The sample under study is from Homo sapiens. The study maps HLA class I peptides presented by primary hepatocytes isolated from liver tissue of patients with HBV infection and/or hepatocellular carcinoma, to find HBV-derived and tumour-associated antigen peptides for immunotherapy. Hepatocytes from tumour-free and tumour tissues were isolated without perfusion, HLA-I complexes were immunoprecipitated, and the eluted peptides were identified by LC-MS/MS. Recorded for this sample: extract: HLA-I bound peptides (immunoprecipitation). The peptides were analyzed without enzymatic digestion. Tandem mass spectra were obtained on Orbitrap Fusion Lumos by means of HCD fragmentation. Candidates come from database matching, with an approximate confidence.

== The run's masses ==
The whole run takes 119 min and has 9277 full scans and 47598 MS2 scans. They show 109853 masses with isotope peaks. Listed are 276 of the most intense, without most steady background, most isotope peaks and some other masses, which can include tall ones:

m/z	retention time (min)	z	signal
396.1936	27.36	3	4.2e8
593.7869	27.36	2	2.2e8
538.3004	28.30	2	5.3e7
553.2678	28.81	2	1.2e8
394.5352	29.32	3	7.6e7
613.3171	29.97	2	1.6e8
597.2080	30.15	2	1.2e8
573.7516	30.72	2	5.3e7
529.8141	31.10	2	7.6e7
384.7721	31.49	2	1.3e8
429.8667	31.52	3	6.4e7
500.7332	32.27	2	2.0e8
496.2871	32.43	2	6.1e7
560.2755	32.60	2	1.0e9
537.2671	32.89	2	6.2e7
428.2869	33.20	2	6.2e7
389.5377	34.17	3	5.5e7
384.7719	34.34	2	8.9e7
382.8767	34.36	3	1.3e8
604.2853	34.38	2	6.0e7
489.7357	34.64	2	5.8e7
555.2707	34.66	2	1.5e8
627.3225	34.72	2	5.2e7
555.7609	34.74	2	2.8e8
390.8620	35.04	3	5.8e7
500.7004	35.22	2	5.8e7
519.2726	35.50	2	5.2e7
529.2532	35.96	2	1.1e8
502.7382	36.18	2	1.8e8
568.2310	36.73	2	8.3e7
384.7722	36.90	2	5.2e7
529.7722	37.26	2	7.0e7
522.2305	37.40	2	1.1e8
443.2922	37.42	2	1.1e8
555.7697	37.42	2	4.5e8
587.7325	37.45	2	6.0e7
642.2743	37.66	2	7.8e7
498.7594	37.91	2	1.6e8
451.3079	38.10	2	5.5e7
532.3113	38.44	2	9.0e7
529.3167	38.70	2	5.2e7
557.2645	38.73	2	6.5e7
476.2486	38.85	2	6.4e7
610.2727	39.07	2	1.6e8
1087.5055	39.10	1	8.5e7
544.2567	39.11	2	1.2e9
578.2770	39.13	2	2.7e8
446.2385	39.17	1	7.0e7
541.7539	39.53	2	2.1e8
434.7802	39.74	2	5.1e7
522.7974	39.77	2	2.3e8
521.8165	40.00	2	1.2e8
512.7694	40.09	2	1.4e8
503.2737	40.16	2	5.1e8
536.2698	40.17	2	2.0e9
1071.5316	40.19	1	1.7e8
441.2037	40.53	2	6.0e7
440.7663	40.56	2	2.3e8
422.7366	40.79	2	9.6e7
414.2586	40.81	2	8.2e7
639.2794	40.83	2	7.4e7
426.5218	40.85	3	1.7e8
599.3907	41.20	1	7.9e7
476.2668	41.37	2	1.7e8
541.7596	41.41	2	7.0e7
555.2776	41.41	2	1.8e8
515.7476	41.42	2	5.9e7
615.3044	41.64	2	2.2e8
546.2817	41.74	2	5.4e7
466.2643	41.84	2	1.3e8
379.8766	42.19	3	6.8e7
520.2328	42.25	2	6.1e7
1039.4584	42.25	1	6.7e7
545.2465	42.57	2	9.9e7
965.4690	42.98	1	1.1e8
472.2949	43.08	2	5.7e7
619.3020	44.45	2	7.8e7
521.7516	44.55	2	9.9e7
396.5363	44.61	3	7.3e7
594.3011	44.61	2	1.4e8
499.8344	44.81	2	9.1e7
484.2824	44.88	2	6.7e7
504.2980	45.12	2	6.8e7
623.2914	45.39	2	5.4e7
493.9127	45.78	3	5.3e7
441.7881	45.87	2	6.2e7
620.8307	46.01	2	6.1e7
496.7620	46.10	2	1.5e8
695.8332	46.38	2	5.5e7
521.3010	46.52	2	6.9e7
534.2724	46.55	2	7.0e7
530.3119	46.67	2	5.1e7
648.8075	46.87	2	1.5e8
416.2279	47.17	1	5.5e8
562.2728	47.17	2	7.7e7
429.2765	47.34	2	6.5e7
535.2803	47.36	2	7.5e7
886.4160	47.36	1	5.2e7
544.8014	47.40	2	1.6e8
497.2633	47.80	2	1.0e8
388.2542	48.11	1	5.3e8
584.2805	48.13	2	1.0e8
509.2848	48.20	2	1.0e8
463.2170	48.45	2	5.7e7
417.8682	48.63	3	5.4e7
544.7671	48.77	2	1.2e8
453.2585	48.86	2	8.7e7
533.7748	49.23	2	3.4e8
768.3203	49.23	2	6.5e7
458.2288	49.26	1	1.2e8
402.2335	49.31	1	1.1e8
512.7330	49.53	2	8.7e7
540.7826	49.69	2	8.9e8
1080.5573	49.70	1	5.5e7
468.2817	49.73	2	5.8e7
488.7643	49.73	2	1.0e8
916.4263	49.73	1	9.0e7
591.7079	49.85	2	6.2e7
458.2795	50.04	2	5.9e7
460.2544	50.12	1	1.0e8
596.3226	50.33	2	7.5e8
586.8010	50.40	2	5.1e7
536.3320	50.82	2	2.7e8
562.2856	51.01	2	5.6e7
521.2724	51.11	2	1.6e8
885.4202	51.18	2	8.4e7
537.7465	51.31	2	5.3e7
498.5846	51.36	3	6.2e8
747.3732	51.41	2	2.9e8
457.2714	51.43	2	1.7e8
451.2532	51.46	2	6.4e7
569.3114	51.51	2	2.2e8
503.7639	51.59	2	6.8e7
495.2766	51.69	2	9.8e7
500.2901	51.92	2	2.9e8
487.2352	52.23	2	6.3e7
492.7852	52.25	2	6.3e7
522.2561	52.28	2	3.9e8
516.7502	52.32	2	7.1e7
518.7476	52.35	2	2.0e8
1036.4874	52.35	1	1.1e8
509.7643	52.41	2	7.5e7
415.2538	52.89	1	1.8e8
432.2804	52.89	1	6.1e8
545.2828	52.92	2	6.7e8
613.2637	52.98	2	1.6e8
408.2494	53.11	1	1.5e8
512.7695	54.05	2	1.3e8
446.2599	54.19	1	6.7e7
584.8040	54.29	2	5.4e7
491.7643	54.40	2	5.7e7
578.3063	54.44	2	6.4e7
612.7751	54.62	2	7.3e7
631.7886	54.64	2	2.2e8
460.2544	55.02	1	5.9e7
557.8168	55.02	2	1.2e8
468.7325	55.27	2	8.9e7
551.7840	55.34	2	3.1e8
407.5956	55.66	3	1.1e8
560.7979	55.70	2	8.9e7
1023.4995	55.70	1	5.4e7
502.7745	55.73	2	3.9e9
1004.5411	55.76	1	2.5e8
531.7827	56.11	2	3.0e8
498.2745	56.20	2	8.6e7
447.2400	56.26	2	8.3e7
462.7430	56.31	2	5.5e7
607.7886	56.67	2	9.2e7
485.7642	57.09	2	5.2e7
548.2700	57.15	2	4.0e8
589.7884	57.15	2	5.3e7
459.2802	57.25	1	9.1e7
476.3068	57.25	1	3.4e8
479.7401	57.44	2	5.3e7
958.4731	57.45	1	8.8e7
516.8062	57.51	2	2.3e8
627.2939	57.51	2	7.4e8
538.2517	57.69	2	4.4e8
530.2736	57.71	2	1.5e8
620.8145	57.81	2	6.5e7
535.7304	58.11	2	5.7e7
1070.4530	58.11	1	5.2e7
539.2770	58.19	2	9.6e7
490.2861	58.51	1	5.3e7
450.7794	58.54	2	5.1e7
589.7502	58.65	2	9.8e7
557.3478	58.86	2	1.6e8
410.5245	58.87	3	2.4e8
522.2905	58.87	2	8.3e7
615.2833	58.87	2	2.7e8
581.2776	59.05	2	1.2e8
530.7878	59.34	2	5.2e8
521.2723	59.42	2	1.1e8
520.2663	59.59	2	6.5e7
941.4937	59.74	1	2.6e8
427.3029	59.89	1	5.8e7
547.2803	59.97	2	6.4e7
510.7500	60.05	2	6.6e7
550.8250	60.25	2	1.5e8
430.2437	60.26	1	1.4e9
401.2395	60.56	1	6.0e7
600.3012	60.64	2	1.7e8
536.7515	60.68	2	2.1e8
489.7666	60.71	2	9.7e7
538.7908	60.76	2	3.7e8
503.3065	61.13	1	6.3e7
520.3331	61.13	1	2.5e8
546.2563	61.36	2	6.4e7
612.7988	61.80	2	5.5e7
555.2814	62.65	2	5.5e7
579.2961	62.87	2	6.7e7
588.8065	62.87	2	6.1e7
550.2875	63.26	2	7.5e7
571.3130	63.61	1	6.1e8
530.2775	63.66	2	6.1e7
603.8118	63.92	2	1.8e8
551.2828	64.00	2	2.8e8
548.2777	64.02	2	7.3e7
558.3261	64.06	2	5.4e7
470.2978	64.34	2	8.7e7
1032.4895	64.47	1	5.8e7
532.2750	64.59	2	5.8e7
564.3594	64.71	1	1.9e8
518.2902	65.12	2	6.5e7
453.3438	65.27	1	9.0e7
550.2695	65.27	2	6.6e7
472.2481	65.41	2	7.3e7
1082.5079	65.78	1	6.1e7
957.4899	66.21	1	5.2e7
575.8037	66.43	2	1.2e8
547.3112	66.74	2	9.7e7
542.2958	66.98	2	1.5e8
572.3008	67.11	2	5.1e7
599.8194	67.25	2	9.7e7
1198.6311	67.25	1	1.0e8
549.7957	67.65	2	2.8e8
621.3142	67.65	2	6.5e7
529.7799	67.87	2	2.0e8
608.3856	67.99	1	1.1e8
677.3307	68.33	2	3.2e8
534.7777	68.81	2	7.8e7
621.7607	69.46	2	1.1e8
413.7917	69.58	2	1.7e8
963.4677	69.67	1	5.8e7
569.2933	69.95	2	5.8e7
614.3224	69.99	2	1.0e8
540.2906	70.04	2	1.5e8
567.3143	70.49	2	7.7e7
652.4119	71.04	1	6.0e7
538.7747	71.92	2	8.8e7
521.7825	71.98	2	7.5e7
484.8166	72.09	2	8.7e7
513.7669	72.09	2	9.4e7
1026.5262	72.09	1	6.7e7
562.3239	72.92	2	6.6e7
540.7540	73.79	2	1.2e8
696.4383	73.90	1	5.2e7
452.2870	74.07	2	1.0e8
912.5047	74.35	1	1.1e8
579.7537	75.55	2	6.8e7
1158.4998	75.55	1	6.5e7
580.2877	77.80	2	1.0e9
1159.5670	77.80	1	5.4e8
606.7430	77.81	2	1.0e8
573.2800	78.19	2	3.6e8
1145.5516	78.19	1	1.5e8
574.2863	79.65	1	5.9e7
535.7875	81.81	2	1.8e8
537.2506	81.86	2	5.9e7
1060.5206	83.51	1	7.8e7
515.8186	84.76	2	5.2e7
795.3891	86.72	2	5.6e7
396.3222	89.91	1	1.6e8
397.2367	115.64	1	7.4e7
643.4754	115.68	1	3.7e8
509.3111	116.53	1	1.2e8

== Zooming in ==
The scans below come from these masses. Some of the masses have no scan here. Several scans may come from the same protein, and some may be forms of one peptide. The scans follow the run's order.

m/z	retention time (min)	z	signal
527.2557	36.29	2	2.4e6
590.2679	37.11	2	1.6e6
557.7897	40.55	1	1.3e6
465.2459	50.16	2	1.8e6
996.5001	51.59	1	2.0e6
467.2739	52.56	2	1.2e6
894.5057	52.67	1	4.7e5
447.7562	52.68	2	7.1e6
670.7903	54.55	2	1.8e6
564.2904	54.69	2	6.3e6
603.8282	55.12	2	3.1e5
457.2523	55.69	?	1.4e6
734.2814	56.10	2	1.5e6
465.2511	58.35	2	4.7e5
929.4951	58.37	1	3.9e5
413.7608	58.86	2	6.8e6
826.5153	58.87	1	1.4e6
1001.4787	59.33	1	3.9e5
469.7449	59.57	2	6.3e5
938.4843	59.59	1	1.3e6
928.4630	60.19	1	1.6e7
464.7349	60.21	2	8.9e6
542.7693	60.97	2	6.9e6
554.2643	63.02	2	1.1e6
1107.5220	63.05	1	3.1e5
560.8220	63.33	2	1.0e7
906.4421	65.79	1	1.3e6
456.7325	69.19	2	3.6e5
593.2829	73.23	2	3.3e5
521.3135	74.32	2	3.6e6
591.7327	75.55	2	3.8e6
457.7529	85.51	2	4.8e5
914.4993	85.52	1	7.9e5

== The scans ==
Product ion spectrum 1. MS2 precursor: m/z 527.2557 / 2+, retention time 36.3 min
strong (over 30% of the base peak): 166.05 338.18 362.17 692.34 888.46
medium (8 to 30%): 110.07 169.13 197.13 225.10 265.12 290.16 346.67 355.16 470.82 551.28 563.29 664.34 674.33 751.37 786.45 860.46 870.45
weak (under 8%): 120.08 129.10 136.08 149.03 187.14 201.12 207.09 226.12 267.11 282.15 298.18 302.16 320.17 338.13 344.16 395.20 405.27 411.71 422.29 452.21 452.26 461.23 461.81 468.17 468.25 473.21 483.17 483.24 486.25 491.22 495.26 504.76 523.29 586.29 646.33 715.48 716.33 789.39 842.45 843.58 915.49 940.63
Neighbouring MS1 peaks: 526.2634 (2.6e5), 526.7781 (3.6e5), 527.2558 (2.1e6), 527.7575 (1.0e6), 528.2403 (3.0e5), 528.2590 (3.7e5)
Proposed peptide: HSLPQEPVM(ox) (very strong, 99%)
Interpreted peaks: {"110.07": "immonium H", "166.05": "y1", "169.13": "int PV-CO", "197.13": "int PV", "201.12": "y2-CH4SO", "207.09": "b2-H2O", "225.10": "b2", "226.12": "int PQ", "265.12": "y2", "282.15": "b5++", "298.18": "y3-CH4SO", "320.17": "b3-H2O", "338.18": "b3", "344.16": "y3-H2O", "346.67": "b6++", "355.16": "int PQE", "362.17": "y3", "395.20": "b7++", "452.21": "int PQEP", "468.25": "int LPQE", "473.21": "y4-H2O", "491.22": "y4", "495.26": "precursor-CH4SO++", "551.28": "int PQEPV", "563.29": "b5", "664.34": "a6", "674.33": "b6-H2O", "692.34": "b6", "716.33": "y6", "789.39": "b7", "860.46": "a8", "870.45": "b8-H2O", "888.46": "b8"}

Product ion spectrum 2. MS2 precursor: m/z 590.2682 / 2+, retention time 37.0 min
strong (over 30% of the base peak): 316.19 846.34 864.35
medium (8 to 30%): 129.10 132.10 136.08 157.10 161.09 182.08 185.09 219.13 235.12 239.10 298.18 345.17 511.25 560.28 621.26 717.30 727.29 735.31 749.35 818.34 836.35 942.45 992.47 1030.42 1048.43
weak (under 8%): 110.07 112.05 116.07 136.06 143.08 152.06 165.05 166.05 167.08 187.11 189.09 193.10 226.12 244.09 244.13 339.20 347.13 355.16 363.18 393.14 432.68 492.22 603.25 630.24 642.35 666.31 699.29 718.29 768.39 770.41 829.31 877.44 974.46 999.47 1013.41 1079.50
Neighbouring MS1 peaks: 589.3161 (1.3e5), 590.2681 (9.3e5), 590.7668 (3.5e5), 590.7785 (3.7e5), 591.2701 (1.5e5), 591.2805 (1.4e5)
Proposed peptide: HPQEENEPSL (very strong, 99%)
Interpreted peaks: {"110.07": "immonium H", "132.10": "y1", "157.10": "int PS-CO", "167.08": "int PS-H2O", "185.09": "int PS", "219.13": "y2", "226.12": "int PQ", "235.12": "b2", "244.09": "int EN", "298.18": "y3-H2O", "316.19": "y3", "345.17": "b3-H2O", "355.16": "int PQE", "363.18": "b3", "432.68": "b7++", "492.22": "b4", "603.25": "b5-H2O", "621.26": "b5", "717.30": "b6-H2O", "727.29": "int PQEENE", "735.31": "b6", "836.35": "a7", "846.34": "b7-H2O", "864.35": "b7", "1030.42": "b9-H2O", "1048.43": "b9"}

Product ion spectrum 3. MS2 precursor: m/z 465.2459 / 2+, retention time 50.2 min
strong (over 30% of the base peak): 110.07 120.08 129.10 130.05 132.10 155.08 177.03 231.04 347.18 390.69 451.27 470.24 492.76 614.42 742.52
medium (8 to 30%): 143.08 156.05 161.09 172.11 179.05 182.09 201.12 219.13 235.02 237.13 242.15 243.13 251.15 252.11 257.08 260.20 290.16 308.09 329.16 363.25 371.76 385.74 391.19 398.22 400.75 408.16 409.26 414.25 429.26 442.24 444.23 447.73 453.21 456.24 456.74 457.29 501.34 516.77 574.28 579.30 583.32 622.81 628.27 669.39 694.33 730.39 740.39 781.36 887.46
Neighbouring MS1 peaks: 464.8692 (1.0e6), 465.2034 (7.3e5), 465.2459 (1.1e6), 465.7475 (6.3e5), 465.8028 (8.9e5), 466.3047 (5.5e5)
Proposed peptide: QAFIHNSL (very strong, 99%)
Interpreted peaks: {"110.07": "immonium H", "120.08": "immonium F", "132.10": "y1", "172.11": "a2", "182.09": "b2-H2O", "201.12": "y2-H2O", "219.13": "y2", "290.16": "b5-H2O++", "329.16": "b3-H2O", "390.69": "b7-H2O++", "391.19": "b7-NH3++", "398.22": "int FIH", "442.24": "b4-H2O", "453.21": "y4-NH3", "456.24": "precursor-H2O++", "456.74": "precursor-NH3++", "470.24": "y4", "579.30": "b5-H2O", "583.32": "y5", "694.33": "b6-NH3", "730.39": "y6", "781.36": "b7-NH3"}

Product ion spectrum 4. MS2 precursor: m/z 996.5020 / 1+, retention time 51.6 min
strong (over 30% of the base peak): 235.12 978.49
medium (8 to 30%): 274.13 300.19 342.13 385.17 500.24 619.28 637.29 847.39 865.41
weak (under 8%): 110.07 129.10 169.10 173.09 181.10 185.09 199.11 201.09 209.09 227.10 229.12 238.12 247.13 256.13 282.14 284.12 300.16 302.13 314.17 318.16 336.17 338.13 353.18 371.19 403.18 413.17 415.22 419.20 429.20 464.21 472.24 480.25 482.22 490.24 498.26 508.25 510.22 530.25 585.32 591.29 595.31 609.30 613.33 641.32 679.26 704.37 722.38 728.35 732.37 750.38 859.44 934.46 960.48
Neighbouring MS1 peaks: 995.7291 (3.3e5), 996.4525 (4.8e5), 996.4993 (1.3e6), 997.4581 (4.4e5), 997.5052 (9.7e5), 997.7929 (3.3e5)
Proposed peptide: HPTTAEIDL (very strong, 99%)
Interpreted peaks: {"110.07": "immonium H", "173.09": "int TA", "181.10": "int PT-H2O", "199.11": "int PT", "201.09": "int AE", "229.12": "y2-H2O", "235.12": "b2", "247.13": "y2", "282.14": "int PTT-H2O", "284.12": "int TAE-H2O", "300.16": "int PTT", "302.13": "int TAE", "314.17": "int AEI", "336.17": "b3", "371.19": "int PTTA", "403.18": "int TTAE", "415.22": "int TAEI", "419.20": "b4-H2O", "429.20": "int AEID", "480.25": "a5", "490.24": "b5-H2O", "500.24": "int PTTAE", "508.25": "b5", "609.30": "a6", "619.28": "b6-H2O", "637.29": "b6", "722.38": "a7", "732.37": "b7-H2O", "750.38": "b7", "847.39": "b8-H2O", "859.44": "y8", "865.41": "b8", "978.49": "precursor-H2O"}

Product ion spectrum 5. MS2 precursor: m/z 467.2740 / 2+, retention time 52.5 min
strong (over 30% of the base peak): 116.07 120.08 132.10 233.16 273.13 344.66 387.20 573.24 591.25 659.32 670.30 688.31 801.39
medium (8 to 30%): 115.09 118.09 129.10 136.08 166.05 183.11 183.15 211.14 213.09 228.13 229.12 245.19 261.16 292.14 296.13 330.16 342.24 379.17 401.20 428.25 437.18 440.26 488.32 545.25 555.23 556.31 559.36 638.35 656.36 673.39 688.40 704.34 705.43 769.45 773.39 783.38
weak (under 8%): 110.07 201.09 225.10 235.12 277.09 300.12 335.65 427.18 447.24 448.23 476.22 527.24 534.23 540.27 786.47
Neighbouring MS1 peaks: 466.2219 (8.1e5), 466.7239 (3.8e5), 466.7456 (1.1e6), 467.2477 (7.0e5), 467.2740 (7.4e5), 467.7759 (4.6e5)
Proposed peptide: FLKVAEQV (strong, 95%)
Interpreted peaks: {"118.09": "y1", "120.08": "immonium F", "228.13": "y2-H2O", "229.12": "y2-NH3", "233.16": "a2", "261.16": "b2", "488.32": "b4", "559.36": "b5", "656.36": "y6-NH3", "673.39": "y6", "688.40": "b6", "769.45": "y7-NH3", "786.47": "y7"}
Probably mixed in: GPHSPDPLL [z=2] - y1 132.10, y2 245.19, b3 292.14, y3 342.24, b4 379.17, b5 476.22, b6 591.25, b7 688.31, b8 801.39

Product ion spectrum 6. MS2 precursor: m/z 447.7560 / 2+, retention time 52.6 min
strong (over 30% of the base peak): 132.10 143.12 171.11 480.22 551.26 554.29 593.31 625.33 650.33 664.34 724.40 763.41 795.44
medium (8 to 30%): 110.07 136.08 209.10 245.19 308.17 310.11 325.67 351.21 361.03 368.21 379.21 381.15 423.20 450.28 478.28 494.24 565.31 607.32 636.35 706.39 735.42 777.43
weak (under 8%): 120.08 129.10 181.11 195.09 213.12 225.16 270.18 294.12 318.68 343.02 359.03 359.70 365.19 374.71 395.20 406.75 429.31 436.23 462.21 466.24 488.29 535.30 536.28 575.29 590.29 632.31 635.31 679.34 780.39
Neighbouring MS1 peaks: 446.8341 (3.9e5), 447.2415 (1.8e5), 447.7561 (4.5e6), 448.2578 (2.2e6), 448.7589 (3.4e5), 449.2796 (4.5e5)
Proposed peptide: VAVAHGDLL (very strong, 99%)
Interpreted peaks: {"110.07": "immonium H", "132.10": "y1", "143.12": "a2", "171.11": "b2", "181.11": "int AH-CO", "195.09": "int HG", "209.10": "int AH", "245.19": "y2", "270.18": "b3", "308.17": "int VAH", "310.11": "int HGD", "325.67": "b7++", "365.19": "int VAHG", "379.21": "int AVAH", "381.15": "int AHGD", "423.20": "int HGDL", "450.28": "a5", "478.28": "b5", "535.30": "b6", "536.28": "y5-H2O", "554.29": "y5", "607.32": "y6-H2O", "625.33": "y6", "632.31": "b7-H2O", "650.33": "b7", "706.39": "y7-H2O", "724.40": "y7", "735.42": "a8", "763.41": "b8", "777.43": "y8-H2O", "795.44": "y8"}

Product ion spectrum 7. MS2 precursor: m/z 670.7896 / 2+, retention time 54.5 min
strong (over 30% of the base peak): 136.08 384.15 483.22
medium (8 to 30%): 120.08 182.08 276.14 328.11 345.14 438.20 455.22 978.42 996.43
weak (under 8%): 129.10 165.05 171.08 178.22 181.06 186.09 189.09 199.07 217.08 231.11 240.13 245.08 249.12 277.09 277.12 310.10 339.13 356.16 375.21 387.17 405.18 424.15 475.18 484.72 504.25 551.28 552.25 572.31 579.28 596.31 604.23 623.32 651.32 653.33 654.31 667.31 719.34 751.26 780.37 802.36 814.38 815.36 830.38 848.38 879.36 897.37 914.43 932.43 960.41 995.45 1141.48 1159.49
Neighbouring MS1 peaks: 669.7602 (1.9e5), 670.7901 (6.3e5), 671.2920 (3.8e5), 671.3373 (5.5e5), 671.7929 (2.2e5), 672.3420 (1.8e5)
Proposed peptide: ESEFEM(ox)KVYY (very strong, 99%)
Interpreted peaks: {"120.08": "immonium F", "136.08": "immonium Y", "182.08": "y1", "189.09": "a2", "199.07": "b2-H2O", "217.08": "b2", "328.11": "b3-H2O", "345.14": "y2", "375.21": "int M(ox)KV", "387.17": "int EM(ox)K-H2O", "405.18": "int EM(ox)K", "424.15": "int FEM(ox)", "475.18": "b4-H2O", "504.25": "int EM(ox)KV", "552.25": "int FEM(ox)K", "572.31": "y4", "604.23": "b5-H2O", "719.34": "y5", "751.26": "b6-H2O", "830.38": "y6-H2O", "848.38": "y6", "879.36": "b7-H2O", "897.37": "b7", "932.43": "b8-CH4SO", "978.42": "b8-H2O", "995.45": "y7", "996.43": "b8", "1141.48": "b9-H2O", "1159.49": "b9"}

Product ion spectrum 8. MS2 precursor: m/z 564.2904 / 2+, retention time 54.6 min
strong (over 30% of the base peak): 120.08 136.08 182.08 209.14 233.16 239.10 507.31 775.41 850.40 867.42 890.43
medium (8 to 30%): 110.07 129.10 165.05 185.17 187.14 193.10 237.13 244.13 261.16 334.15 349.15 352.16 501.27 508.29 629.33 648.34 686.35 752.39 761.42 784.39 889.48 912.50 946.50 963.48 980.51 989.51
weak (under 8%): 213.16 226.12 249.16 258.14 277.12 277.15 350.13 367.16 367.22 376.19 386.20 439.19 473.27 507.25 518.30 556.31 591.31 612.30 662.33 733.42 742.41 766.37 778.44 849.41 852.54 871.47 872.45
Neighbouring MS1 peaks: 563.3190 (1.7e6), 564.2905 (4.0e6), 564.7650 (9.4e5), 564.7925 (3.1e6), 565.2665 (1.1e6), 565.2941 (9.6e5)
Proposed peptide: FLDKSGLQGY (very strong, 99%)
Interpreted peaks: {"120.08": "immonium F", "136.08": "immonium Y", "182.08": "y1", "233.16": "a2", "239.10": "y2", "244.13": "int DK", "258.14": "int SGL", "261.16": "b2", "349.15": "y3-H2O", "350.13": "y3-NH3", "367.16": "y3", "376.19": "b3", "386.20": "int SGLQ", "591.31": "b5", "648.34": "b6", "733.42": "a7", "752.39": "y7", "761.42": "b7", "849.41": "y8-H2O", "850.40": "y8-NH3", "867.42": "y8", "871.47": "b8-H2O", "872.45": "b8-NH3", "889.48": "b8", "946.50": "b9", "963.48": "y9-NH3", "980.51": "y9"}
Probably mixed in: HVDPENFRL [z=2] - b2 237.13, b3 352.16, y6 775.41, y7 890.43, y8 989.51

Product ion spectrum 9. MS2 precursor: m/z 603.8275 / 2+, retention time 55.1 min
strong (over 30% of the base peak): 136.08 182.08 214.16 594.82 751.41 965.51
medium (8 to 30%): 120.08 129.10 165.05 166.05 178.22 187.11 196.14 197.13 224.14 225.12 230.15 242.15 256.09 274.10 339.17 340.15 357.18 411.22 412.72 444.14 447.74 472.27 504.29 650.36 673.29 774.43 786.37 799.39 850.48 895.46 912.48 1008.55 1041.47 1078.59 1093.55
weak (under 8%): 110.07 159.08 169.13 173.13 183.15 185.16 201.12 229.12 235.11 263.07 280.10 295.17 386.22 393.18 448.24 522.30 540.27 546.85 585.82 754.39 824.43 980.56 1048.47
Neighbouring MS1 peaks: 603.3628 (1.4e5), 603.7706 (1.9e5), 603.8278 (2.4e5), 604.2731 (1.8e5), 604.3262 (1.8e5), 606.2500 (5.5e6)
Proposed peptide: QLDVTQRALY (very strong, 99%)
Interpreted peaks: {"136.08": "immonium Y", "173.13": "int VT-CO", "182.08": "y1", "201.12": "int VT", "214.16": "a2", "224.14": "b2-H2O", "225.12": "b2-NH3", "229.12": "int LD", "242.15": "b2", "295.17": "y2", "339.17": "b3-H2O", "340.15": "b3-NH3", "357.18": "b3", "386.22": "int TQR", "412.72": "b7-NH3++", "447.74": "b8-H2O++", "448.24": "b8-NH3++", "504.29": "b9-H2O++", "522.30": "y4", "540.27": "b5-NH3", "594.82": "precursor-H2O++", "650.36": "y5", "751.41": "y6", "824.43": "b7-NH3", "850.48": "y7", "895.46": "b8-NH3", "912.48": "b8", "965.51": "y8", "1008.55": "b9-NH3", "1078.59": "y9"}

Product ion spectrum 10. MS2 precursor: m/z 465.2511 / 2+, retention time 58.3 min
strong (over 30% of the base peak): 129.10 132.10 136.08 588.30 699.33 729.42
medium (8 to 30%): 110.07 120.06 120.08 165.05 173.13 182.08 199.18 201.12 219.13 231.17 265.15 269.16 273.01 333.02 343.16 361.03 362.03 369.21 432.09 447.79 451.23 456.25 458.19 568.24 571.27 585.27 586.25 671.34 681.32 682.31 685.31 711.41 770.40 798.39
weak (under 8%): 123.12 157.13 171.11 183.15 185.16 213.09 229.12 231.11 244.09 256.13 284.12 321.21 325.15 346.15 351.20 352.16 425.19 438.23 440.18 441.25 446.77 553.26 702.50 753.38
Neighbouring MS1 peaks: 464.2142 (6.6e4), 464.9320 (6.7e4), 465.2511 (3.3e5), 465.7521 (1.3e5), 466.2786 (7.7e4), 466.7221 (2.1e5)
Proposed peptide: LPSASDQVL (strong, 90%)
Interpreted peaks: {"132.10": "y1", "183.15": "a2", "231.17": "y2", "256.13": "int PSA", "343.16": "int DQV", "351.20": "b4-H2O", "369.21": "b4", "438.23": "b5-H2O", "456.25": "b5", "458.19": "int PSASD", "553.26": "b6-H2O", "571.27": "b6", "586.25": "int PSASDQ", "671.34": "a7", "681.32": "b7-H2O", "699.33": "b7", "770.40": "a8", "798.39": "b8"}

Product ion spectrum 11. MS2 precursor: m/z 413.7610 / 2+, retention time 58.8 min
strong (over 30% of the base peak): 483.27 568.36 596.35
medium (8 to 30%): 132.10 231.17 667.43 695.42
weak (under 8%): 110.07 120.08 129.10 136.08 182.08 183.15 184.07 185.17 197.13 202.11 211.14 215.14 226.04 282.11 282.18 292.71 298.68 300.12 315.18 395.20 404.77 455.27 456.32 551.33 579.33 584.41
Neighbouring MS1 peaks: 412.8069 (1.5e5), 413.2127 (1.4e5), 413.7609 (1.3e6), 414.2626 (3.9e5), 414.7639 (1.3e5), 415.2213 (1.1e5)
Proposed peptide: RTGPALVL (strong, 85%)
Interpreted peaks: {"132.10": "y1", "231.17": "y2", "282.18": "int PAL", "298.68": "b6++", "315.18": "b3", "395.20": "b4-NH3", "455.27": "a5", "483.27": "b5", "568.36": "a6", "579.33": "b6-NH3", "596.35": "b6", "667.43": "a7", "695.42": "b7"}

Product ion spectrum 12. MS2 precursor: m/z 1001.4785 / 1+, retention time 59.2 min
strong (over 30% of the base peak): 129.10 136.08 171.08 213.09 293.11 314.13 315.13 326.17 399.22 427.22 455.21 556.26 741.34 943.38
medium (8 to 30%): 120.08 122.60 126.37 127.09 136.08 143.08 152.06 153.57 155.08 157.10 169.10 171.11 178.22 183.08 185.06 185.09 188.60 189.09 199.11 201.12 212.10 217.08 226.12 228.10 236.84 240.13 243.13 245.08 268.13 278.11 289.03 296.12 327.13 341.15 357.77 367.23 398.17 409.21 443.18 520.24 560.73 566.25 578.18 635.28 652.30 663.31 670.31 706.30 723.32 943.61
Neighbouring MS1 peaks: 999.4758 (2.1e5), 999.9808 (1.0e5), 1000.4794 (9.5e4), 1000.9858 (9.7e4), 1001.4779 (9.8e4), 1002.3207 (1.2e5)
Proposed peptide: TPDIENAEL (strong, 95%)
Interpreted peaks: {"171.11": "a2", "199.11": "b2", "243.13": "y2-H2O", "314.13": "b3", "315.13": "int ENA", "326.17": "int PDI", "399.22": "a4", "409.21": "b4-H2O", "427.22": "b4", "455.21": "int PDIE", "556.26": "b5", "652.30": "b6-H2O", "670.31": "b6", "723.32": "b7-H2O", "741.34": "b7"}

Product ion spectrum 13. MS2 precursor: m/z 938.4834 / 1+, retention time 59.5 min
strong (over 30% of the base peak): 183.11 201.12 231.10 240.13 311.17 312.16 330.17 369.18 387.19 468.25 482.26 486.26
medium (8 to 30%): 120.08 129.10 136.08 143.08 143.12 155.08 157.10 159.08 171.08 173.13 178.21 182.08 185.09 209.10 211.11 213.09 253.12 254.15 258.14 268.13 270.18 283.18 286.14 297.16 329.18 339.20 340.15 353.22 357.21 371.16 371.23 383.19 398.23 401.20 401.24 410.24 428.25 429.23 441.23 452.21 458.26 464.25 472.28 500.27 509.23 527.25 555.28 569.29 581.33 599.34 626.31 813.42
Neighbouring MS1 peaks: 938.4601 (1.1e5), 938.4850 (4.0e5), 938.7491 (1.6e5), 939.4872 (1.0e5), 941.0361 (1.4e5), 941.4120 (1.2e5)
Proposed peptide: VTEVGLSAY (very strong, 98%)
Interpreted peaks: {"136.08": "immonium Y", "173.13": "a2", "182.08": "y1", "201.12": "b2", "240.13": "int GLS-H2O", "253.12": "y2", "258.14": "int GLS", "268.13": "int EVG-H2O", "270.18": "int VGL", "286.14": "int EVG", "329.18": "int GLSA", "330.17": "b3", "340.15": "y3", "357.21": "int VGLS", "387.19": "int TEVG", "401.24": "a4", "429.23": "b4", "458.26": "a5", "468.25": "b5-H2O", "486.26": "b5", "581.33": "b6-H2O", "599.34": "b6"}

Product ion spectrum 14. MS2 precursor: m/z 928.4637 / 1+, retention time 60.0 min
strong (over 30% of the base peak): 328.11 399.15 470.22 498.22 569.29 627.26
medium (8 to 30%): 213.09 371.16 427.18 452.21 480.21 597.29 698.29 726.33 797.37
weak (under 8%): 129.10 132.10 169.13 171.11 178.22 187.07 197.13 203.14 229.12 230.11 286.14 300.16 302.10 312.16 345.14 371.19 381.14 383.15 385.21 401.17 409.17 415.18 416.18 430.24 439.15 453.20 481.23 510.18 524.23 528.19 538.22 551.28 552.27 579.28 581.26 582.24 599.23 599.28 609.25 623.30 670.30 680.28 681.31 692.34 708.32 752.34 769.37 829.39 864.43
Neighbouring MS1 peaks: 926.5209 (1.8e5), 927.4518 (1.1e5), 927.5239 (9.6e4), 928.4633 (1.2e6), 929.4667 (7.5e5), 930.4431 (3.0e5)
Proposed peptide: VPDDAVEAL (very strong, 99%)
Interpreted peaks: {"132.10": "y1", "169.13": "a2", "197.13": "b2", "203.14": "y2", "286.14": "int DAV", "300.16": "int AVE", "302.10": "int DDA", "312.16": "b3", "328.11": "int PDD", "371.19": "int AVEA", "399.15": "int PDDA", "401.17": "int DDAV", "409.17": "b4-H2O", "415.18": "int DAVE", "427.18": "b4", "470.22": "a5", "480.21": "b5-H2O", "498.22": "b5", "569.29": "a6", "579.28": "b6-H2O", "597.29": "b6", "627.26": "int PDDAVE", "708.32": "b7-H2O", "726.33": "b7", "769.37": "a8", "797.37": "b8", "829.39": "y8"}

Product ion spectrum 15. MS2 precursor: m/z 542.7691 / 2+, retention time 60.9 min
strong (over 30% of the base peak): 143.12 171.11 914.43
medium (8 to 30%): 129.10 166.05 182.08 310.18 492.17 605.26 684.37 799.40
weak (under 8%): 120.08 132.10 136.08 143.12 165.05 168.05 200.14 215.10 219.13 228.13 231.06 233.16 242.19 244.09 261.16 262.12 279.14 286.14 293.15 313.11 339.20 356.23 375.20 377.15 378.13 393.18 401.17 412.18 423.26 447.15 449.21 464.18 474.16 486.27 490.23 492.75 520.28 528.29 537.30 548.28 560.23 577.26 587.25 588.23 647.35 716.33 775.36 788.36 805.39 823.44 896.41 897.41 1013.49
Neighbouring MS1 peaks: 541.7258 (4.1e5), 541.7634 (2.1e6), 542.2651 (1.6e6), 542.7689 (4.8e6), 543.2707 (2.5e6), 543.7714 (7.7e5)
Proposed peptide: AVDDFNLKY (very strong, 99%)
Interpreted peaks: {"120.08": "immonium F", "136.08": "immonium Y", "143.12": "a2", "171.11": "b2", "182.08": "y1", "200.14": "int NL-CO", "215.10": "int VD", "228.13": "int NL", "231.06": "int DD", "242.19": "int LK", "262.12": "int FN", "286.14": "b3", "293.15": "y2-NH3", "310.18": "y2", "356.23": "int NLK", "375.20": "int FNL", "377.15": "int DFN", "378.13": "int DDF", "401.17": "b4", "423.26": "y3", "490.23": "int DFNL", "492.17": "int DDFN", "537.30": "y4", "684.37": "y5", "775.36": "b7", "799.40": "y6", "896.41": "y7-H2O", "897.41": "y7-NH3", "914.43": "y7", "1013.49": "y8"}

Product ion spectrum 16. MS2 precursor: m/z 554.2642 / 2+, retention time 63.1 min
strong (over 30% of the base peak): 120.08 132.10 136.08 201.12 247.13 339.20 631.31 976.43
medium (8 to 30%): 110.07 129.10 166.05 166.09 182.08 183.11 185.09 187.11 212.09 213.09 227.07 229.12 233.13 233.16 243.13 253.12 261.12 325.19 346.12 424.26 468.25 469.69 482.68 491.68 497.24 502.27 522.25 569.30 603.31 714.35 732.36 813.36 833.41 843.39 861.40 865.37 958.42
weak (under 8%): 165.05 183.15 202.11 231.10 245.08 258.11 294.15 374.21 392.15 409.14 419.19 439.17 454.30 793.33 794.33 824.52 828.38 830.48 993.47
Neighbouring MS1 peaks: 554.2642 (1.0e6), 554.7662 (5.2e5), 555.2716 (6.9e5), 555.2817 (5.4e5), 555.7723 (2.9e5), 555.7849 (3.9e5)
Proposed peptide: NFLVEEEDL (strong, 85%)
Interpreted peaks: {"120.08": "immonium F", "132.10": "y1", "229.12": "y2-H2O", "247.13": "y2", "603.31": "b5", "714.35": "b6-H2O", "732.36": "b6", "833.41": "a7", "843.39": "b7-H2O", "861.40": "b7", "958.42": "b8-H2O", "976.43": "b8"}

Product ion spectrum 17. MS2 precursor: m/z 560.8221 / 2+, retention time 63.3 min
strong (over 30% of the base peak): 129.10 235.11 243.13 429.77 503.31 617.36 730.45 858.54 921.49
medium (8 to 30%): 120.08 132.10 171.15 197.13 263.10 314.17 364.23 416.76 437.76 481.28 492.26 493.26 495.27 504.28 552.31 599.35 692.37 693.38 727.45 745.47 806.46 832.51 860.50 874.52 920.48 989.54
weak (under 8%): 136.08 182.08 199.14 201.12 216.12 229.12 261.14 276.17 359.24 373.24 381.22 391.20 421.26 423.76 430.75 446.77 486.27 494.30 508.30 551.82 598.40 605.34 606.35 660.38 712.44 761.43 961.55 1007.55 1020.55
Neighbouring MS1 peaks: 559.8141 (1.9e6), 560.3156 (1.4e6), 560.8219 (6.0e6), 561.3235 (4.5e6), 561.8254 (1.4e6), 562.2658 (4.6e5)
Proposed peptide: DFKIRTVEI (very strong, 99%)
Interpreted peaks: {"120.08": "immonium F", "132.10": "y1", "201.12": "int TV", "229.12": "int VE", "235.11": "a2", "243.13": "y2-H2O", "261.14": "y2", "263.10": "b2", "276.17": "int FK", "381.22": "b6++", "391.20": "b3", "421.26": "y7-NH3++", "429.77": "y7++", "430.75": "b7++", "486.27": "b4-H2O", "494.30": "y8-H2O++", "495.27": "b8++", "503.31": "y8++", "504.28": "b4", "551.82": "precursor-H2O++", "552.31": "precursor-NH3++", "599.35": "y5-H2O", "617.36": "y5", "660.38": "b5", "712.44": "y6-H2O", "730.45": "y6", "761.43": "b6", "832.51": "a7", "858.54": "y7", "860.50": "b7", "961.55": "a8", "989.54": "b8"}
Probably mixed in: VVDISIPGRY [z=2] - y1 182.08, b2 199.14, b3 314.17, y4 492.26, y5 605.34, y6 692.37, y8 920.48

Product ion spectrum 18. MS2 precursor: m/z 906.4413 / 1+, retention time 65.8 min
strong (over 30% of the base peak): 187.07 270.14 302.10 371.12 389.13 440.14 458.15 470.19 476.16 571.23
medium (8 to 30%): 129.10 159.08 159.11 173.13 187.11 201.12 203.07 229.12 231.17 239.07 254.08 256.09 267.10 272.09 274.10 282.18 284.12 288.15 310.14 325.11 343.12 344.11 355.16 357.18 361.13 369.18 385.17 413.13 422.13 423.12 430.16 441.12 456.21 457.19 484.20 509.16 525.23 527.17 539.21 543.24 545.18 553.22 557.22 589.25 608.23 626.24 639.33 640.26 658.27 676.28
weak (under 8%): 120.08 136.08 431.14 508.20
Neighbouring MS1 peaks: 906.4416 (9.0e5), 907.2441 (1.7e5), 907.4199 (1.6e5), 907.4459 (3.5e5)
Proposed peptide: DADSSISVL (very strong, 99%)
Interpreted peaks: {"159.08": "a2", "187.07": "b2", "231.17": "y2", "270.14": "int SSI-H2O", "274.10": "a3", "288.15": "int SSI", "302.10": "b3", "361.13": "a4", "371.12": "b4-H2O", "389.13": "b4", "458.15": "b5-H2O", "476.16": "b5", "571.23": "b6-H2O", "589.25": "b6", "658.27": "b7-H2O", "676.28": "b7"}

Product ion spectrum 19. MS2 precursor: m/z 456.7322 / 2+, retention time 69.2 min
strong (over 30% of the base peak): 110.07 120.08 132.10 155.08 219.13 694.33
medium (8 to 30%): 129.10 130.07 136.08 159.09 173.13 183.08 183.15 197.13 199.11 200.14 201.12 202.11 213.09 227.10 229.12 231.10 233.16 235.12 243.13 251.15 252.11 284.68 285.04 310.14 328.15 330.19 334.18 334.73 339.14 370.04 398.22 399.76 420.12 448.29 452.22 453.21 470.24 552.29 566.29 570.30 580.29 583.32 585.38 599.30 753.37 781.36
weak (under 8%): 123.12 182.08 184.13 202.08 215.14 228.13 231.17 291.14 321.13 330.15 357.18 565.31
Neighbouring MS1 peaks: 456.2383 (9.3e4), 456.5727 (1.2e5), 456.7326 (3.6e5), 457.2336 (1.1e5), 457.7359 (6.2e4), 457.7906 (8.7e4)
Relative to scan 3, the neutral mass is about 17.03 Da lighter. Shared peaks include that scan's y1, y2, y4 and y5.
Proposed peptide: (pyro)-QAFIHNSL (very strong, 99%)
Interpreted peaks: {"110.07": "immonium H", "120.08": "immonium F", "132.10": "y1", "155.08": "a2", "183.08": "b2", "201.12": "y2-H2O", "202.08": "int NS", "219.13": "y2", "251.15": "int IH", "252.11": "int HN", "321.13": "int HNS-H2O", "330.15": "b3", "339.14": "int HNS", "357.18": "y6-NH3++", "398.22": "int FIH", "452.22": "y4-H2O", "453.21": "y4-NH3", "470.24": "y4", "552.29": "a5", "565.31": "y5-H2O", "566.29": "y5-NH3", "580.29": "b5", "583.32": "y5", "694.33": "b6", "753.37": "a7", "781.36": "b7"}

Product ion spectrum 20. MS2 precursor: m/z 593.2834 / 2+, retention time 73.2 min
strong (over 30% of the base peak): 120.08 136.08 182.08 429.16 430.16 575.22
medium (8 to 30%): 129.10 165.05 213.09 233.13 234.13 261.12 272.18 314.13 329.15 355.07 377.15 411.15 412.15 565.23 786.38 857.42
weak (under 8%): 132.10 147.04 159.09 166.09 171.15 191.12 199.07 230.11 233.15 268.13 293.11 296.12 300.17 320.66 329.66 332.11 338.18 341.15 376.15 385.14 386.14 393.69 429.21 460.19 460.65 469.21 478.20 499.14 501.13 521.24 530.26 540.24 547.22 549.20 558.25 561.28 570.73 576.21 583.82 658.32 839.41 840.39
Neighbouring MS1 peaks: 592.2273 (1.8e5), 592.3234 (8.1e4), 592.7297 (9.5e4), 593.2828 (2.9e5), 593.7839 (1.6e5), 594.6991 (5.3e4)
Proposed peptide: WIETQQAFY (very strong, 99%)
Interpreted peaks: {"120.08": "immonium F", "136.08": "immonium Y", "159.09": "immonium W", "182.08": "y1", "272.18": "a2", "300.17": "b2", "329.15": "y2", "429.21": "b3", "530.26": "b4", "658.32": "b5", "786.38": "b6", "839.41": "b7-H2O", "840.39": "b7-NH3", "857.42": "b7"}

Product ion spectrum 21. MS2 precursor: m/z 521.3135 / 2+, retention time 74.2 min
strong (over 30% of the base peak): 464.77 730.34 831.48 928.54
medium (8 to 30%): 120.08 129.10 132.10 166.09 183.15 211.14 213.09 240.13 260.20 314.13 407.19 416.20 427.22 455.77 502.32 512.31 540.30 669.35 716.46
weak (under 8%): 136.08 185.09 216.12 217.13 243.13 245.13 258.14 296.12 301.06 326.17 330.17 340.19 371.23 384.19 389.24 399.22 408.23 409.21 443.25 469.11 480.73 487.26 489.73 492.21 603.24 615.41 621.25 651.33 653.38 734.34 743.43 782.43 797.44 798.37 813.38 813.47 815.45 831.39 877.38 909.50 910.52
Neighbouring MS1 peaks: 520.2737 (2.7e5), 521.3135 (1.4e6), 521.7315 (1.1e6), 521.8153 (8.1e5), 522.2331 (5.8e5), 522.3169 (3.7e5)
Proposed peptide: LPDTILEKL (very strong, 99%)
Interpreted peaks: {"132.10": "y1", "183.15": "a2", "185.09": "int PD-CO", "211.14": "b2", "213.09": "int PD", "240.13": "int EK-H2O", "243.13": "int LE", "258.14": "int EK", "260.20": "y2", "296.12": "int PDT-H2O", "314.13": "int PDT", "326.17": "b3", "330.17": "int DTI", "371.23": "y3-H2O", "389.24": "y3", "399.22": "a4", "409.21": "b4-H2O", "427.22": "b4", "443.25": "int DTIL", "455.77": "b8++", "464.77": "y8++", "502.32": "y4", "512.31": "precursor-H2O++", "540.30": "b5", "615.41": "y5", "653.38": "b6", "669.35": "int PDTILE", "716.46": "y6", "782.43": "b7", "813.47": "y7-H2O", "831.48": "y7", "910.52": "b8", "928.54": "y8"}

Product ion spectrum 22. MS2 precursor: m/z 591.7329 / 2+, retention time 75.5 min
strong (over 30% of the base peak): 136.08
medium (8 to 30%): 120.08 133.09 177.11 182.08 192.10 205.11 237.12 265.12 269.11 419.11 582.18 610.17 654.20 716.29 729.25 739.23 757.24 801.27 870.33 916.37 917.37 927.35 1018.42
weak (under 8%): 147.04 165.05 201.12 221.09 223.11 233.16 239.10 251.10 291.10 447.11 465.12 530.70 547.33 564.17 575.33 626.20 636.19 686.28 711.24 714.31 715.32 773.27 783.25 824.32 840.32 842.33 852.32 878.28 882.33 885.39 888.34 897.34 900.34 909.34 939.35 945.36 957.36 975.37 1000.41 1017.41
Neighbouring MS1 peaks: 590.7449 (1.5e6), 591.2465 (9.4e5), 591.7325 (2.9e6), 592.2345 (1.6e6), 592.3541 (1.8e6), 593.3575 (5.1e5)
Proposed peptide: unassigned

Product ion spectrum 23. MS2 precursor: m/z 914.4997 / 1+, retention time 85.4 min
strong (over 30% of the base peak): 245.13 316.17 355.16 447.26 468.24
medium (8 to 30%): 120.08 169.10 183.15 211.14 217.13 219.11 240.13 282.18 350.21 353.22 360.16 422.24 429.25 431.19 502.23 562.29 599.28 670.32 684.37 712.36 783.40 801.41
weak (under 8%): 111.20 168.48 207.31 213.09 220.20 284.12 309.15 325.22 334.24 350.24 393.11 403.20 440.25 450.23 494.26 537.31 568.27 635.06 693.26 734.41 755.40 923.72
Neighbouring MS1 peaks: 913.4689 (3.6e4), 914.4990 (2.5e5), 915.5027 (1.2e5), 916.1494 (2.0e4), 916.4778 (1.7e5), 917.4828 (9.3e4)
Proposed peptide: LPAADPFAL (very strong, 99%)
Interpreted peaks: {"120.08": "immonium F", "183.15": "a2", "211.14": "b2", "240.13": "int PAA", "282.18": "b3", "284.12": "int ADP", "316.17": "int PFA", "325.22": "a4", "350.21": "y3", "353.22": "b4", "355.16": "int PAAD", "360.16": "int DPF", "429.25": "y4-H2O", "431.19": "int ADPF", "440.25": "a5", "447.26": "y4", "450.23": "b5-H2O", "468.24": "b5", "562.29": "y5", "599.28": "int PAADPF", "684.37": "a7", "712.36": "b7", "755.40": "a8", "783.40": "b8", "801.41": "y8"}

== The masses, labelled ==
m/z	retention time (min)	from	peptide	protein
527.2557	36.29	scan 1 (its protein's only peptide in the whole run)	HSLPQEPVM(ox)	PRKCI (rests on one peptide)
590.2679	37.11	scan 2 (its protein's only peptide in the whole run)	HPQEENEPSL	RIPK1 (rests on one peptide)
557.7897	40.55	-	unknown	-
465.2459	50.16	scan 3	QAFIHNSL	NOL7
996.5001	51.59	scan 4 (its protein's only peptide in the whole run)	HPTTAEIDL	MACROH2A2 (rests on one peptide)
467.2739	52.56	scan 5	FLKVAEQV	PICALM (or a close relative)
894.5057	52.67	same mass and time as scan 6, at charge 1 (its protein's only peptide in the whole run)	VAVAHGDLL	KCNJ10 (rests on one peptide)
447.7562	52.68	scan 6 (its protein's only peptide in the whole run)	VAVAHGDLL	KCNJ10 (rests on one peptide)
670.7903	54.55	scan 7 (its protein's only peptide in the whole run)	ESEFEM(ox)KVYY	C6orf120 (rests on one peptide)
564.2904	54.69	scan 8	FLDKSGLQGY	PICALM
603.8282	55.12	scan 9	QLDVTQRALY	ZNF460
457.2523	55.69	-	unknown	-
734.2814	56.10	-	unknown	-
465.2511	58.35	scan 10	LPSASDQVL	CLMN
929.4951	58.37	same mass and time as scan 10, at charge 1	LPSASDQVL	CLMN
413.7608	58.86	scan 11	RTGPALVL	ATP13A2
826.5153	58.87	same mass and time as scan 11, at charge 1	RTGPALVL	ATP13A2
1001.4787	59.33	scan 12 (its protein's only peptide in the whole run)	TPDIENAEL	DUSP10 (rests on one peptide)
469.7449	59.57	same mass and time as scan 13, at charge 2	VTEVGLSAY	ZNF106
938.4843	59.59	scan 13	VTEVGLSAY	ZNF106
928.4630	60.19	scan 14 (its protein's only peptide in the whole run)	VPDDAVEAL	CAST (rests on one peptide)
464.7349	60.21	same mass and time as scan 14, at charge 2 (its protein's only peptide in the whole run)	VPDDAVEAL	CAST (rests on one peptide)
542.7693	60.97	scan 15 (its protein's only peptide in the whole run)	AVDDFNLKY	KRT23 (or a close relative), a contaminant (rests on one peptide)
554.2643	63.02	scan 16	NFLVEEEDL	TRIM4
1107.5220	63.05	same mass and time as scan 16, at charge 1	NFLVEEEDL	TRIM4
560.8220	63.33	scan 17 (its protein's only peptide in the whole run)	DFKIRTVEI	RAB35 (rests on one peptide)
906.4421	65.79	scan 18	DADSSISVL	RSF1
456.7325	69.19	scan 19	(pyro)-QAFIHNSL	NOL7
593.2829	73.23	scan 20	WIETQQAFY	ATP13A2
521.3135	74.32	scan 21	LPDTILEKL	NOL7
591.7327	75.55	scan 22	unknown	-
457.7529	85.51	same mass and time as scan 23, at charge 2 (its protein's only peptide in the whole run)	LPAADPFAL	Uncharacterized protein FLJ45252 (Q6ZSR9) (rests on one peptide)
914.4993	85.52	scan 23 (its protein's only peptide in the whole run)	LPAADPFAL	Uncharacterized protein FLJ45252 (Q6ZSR9) (rests on one peptide)

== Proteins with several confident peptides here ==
- Scans 3, 19 and 21: 2 peptides of U3 small nucleolar RNA-associated protein NOL7 (NOL7, Q9UMY1). These scans cover residues 114-122 and 191-198 of its 257 residues.
- Scans 5 and 8: 2 peptides of Phosphatidylinositol-binding clathrin assembly protein (PICALM, Q13492). These scans cover residues 109-118 and 250-257 of its 652 residues. 1 of the peptides could also come from a close relative.
- Scans 11 and 20: 2 peptides of Polyamine-transporting ATPase 13A2 (ATP13A2, Q9NQ11). These scans cover residues 175-183 and 980-987 of its 1180 residues.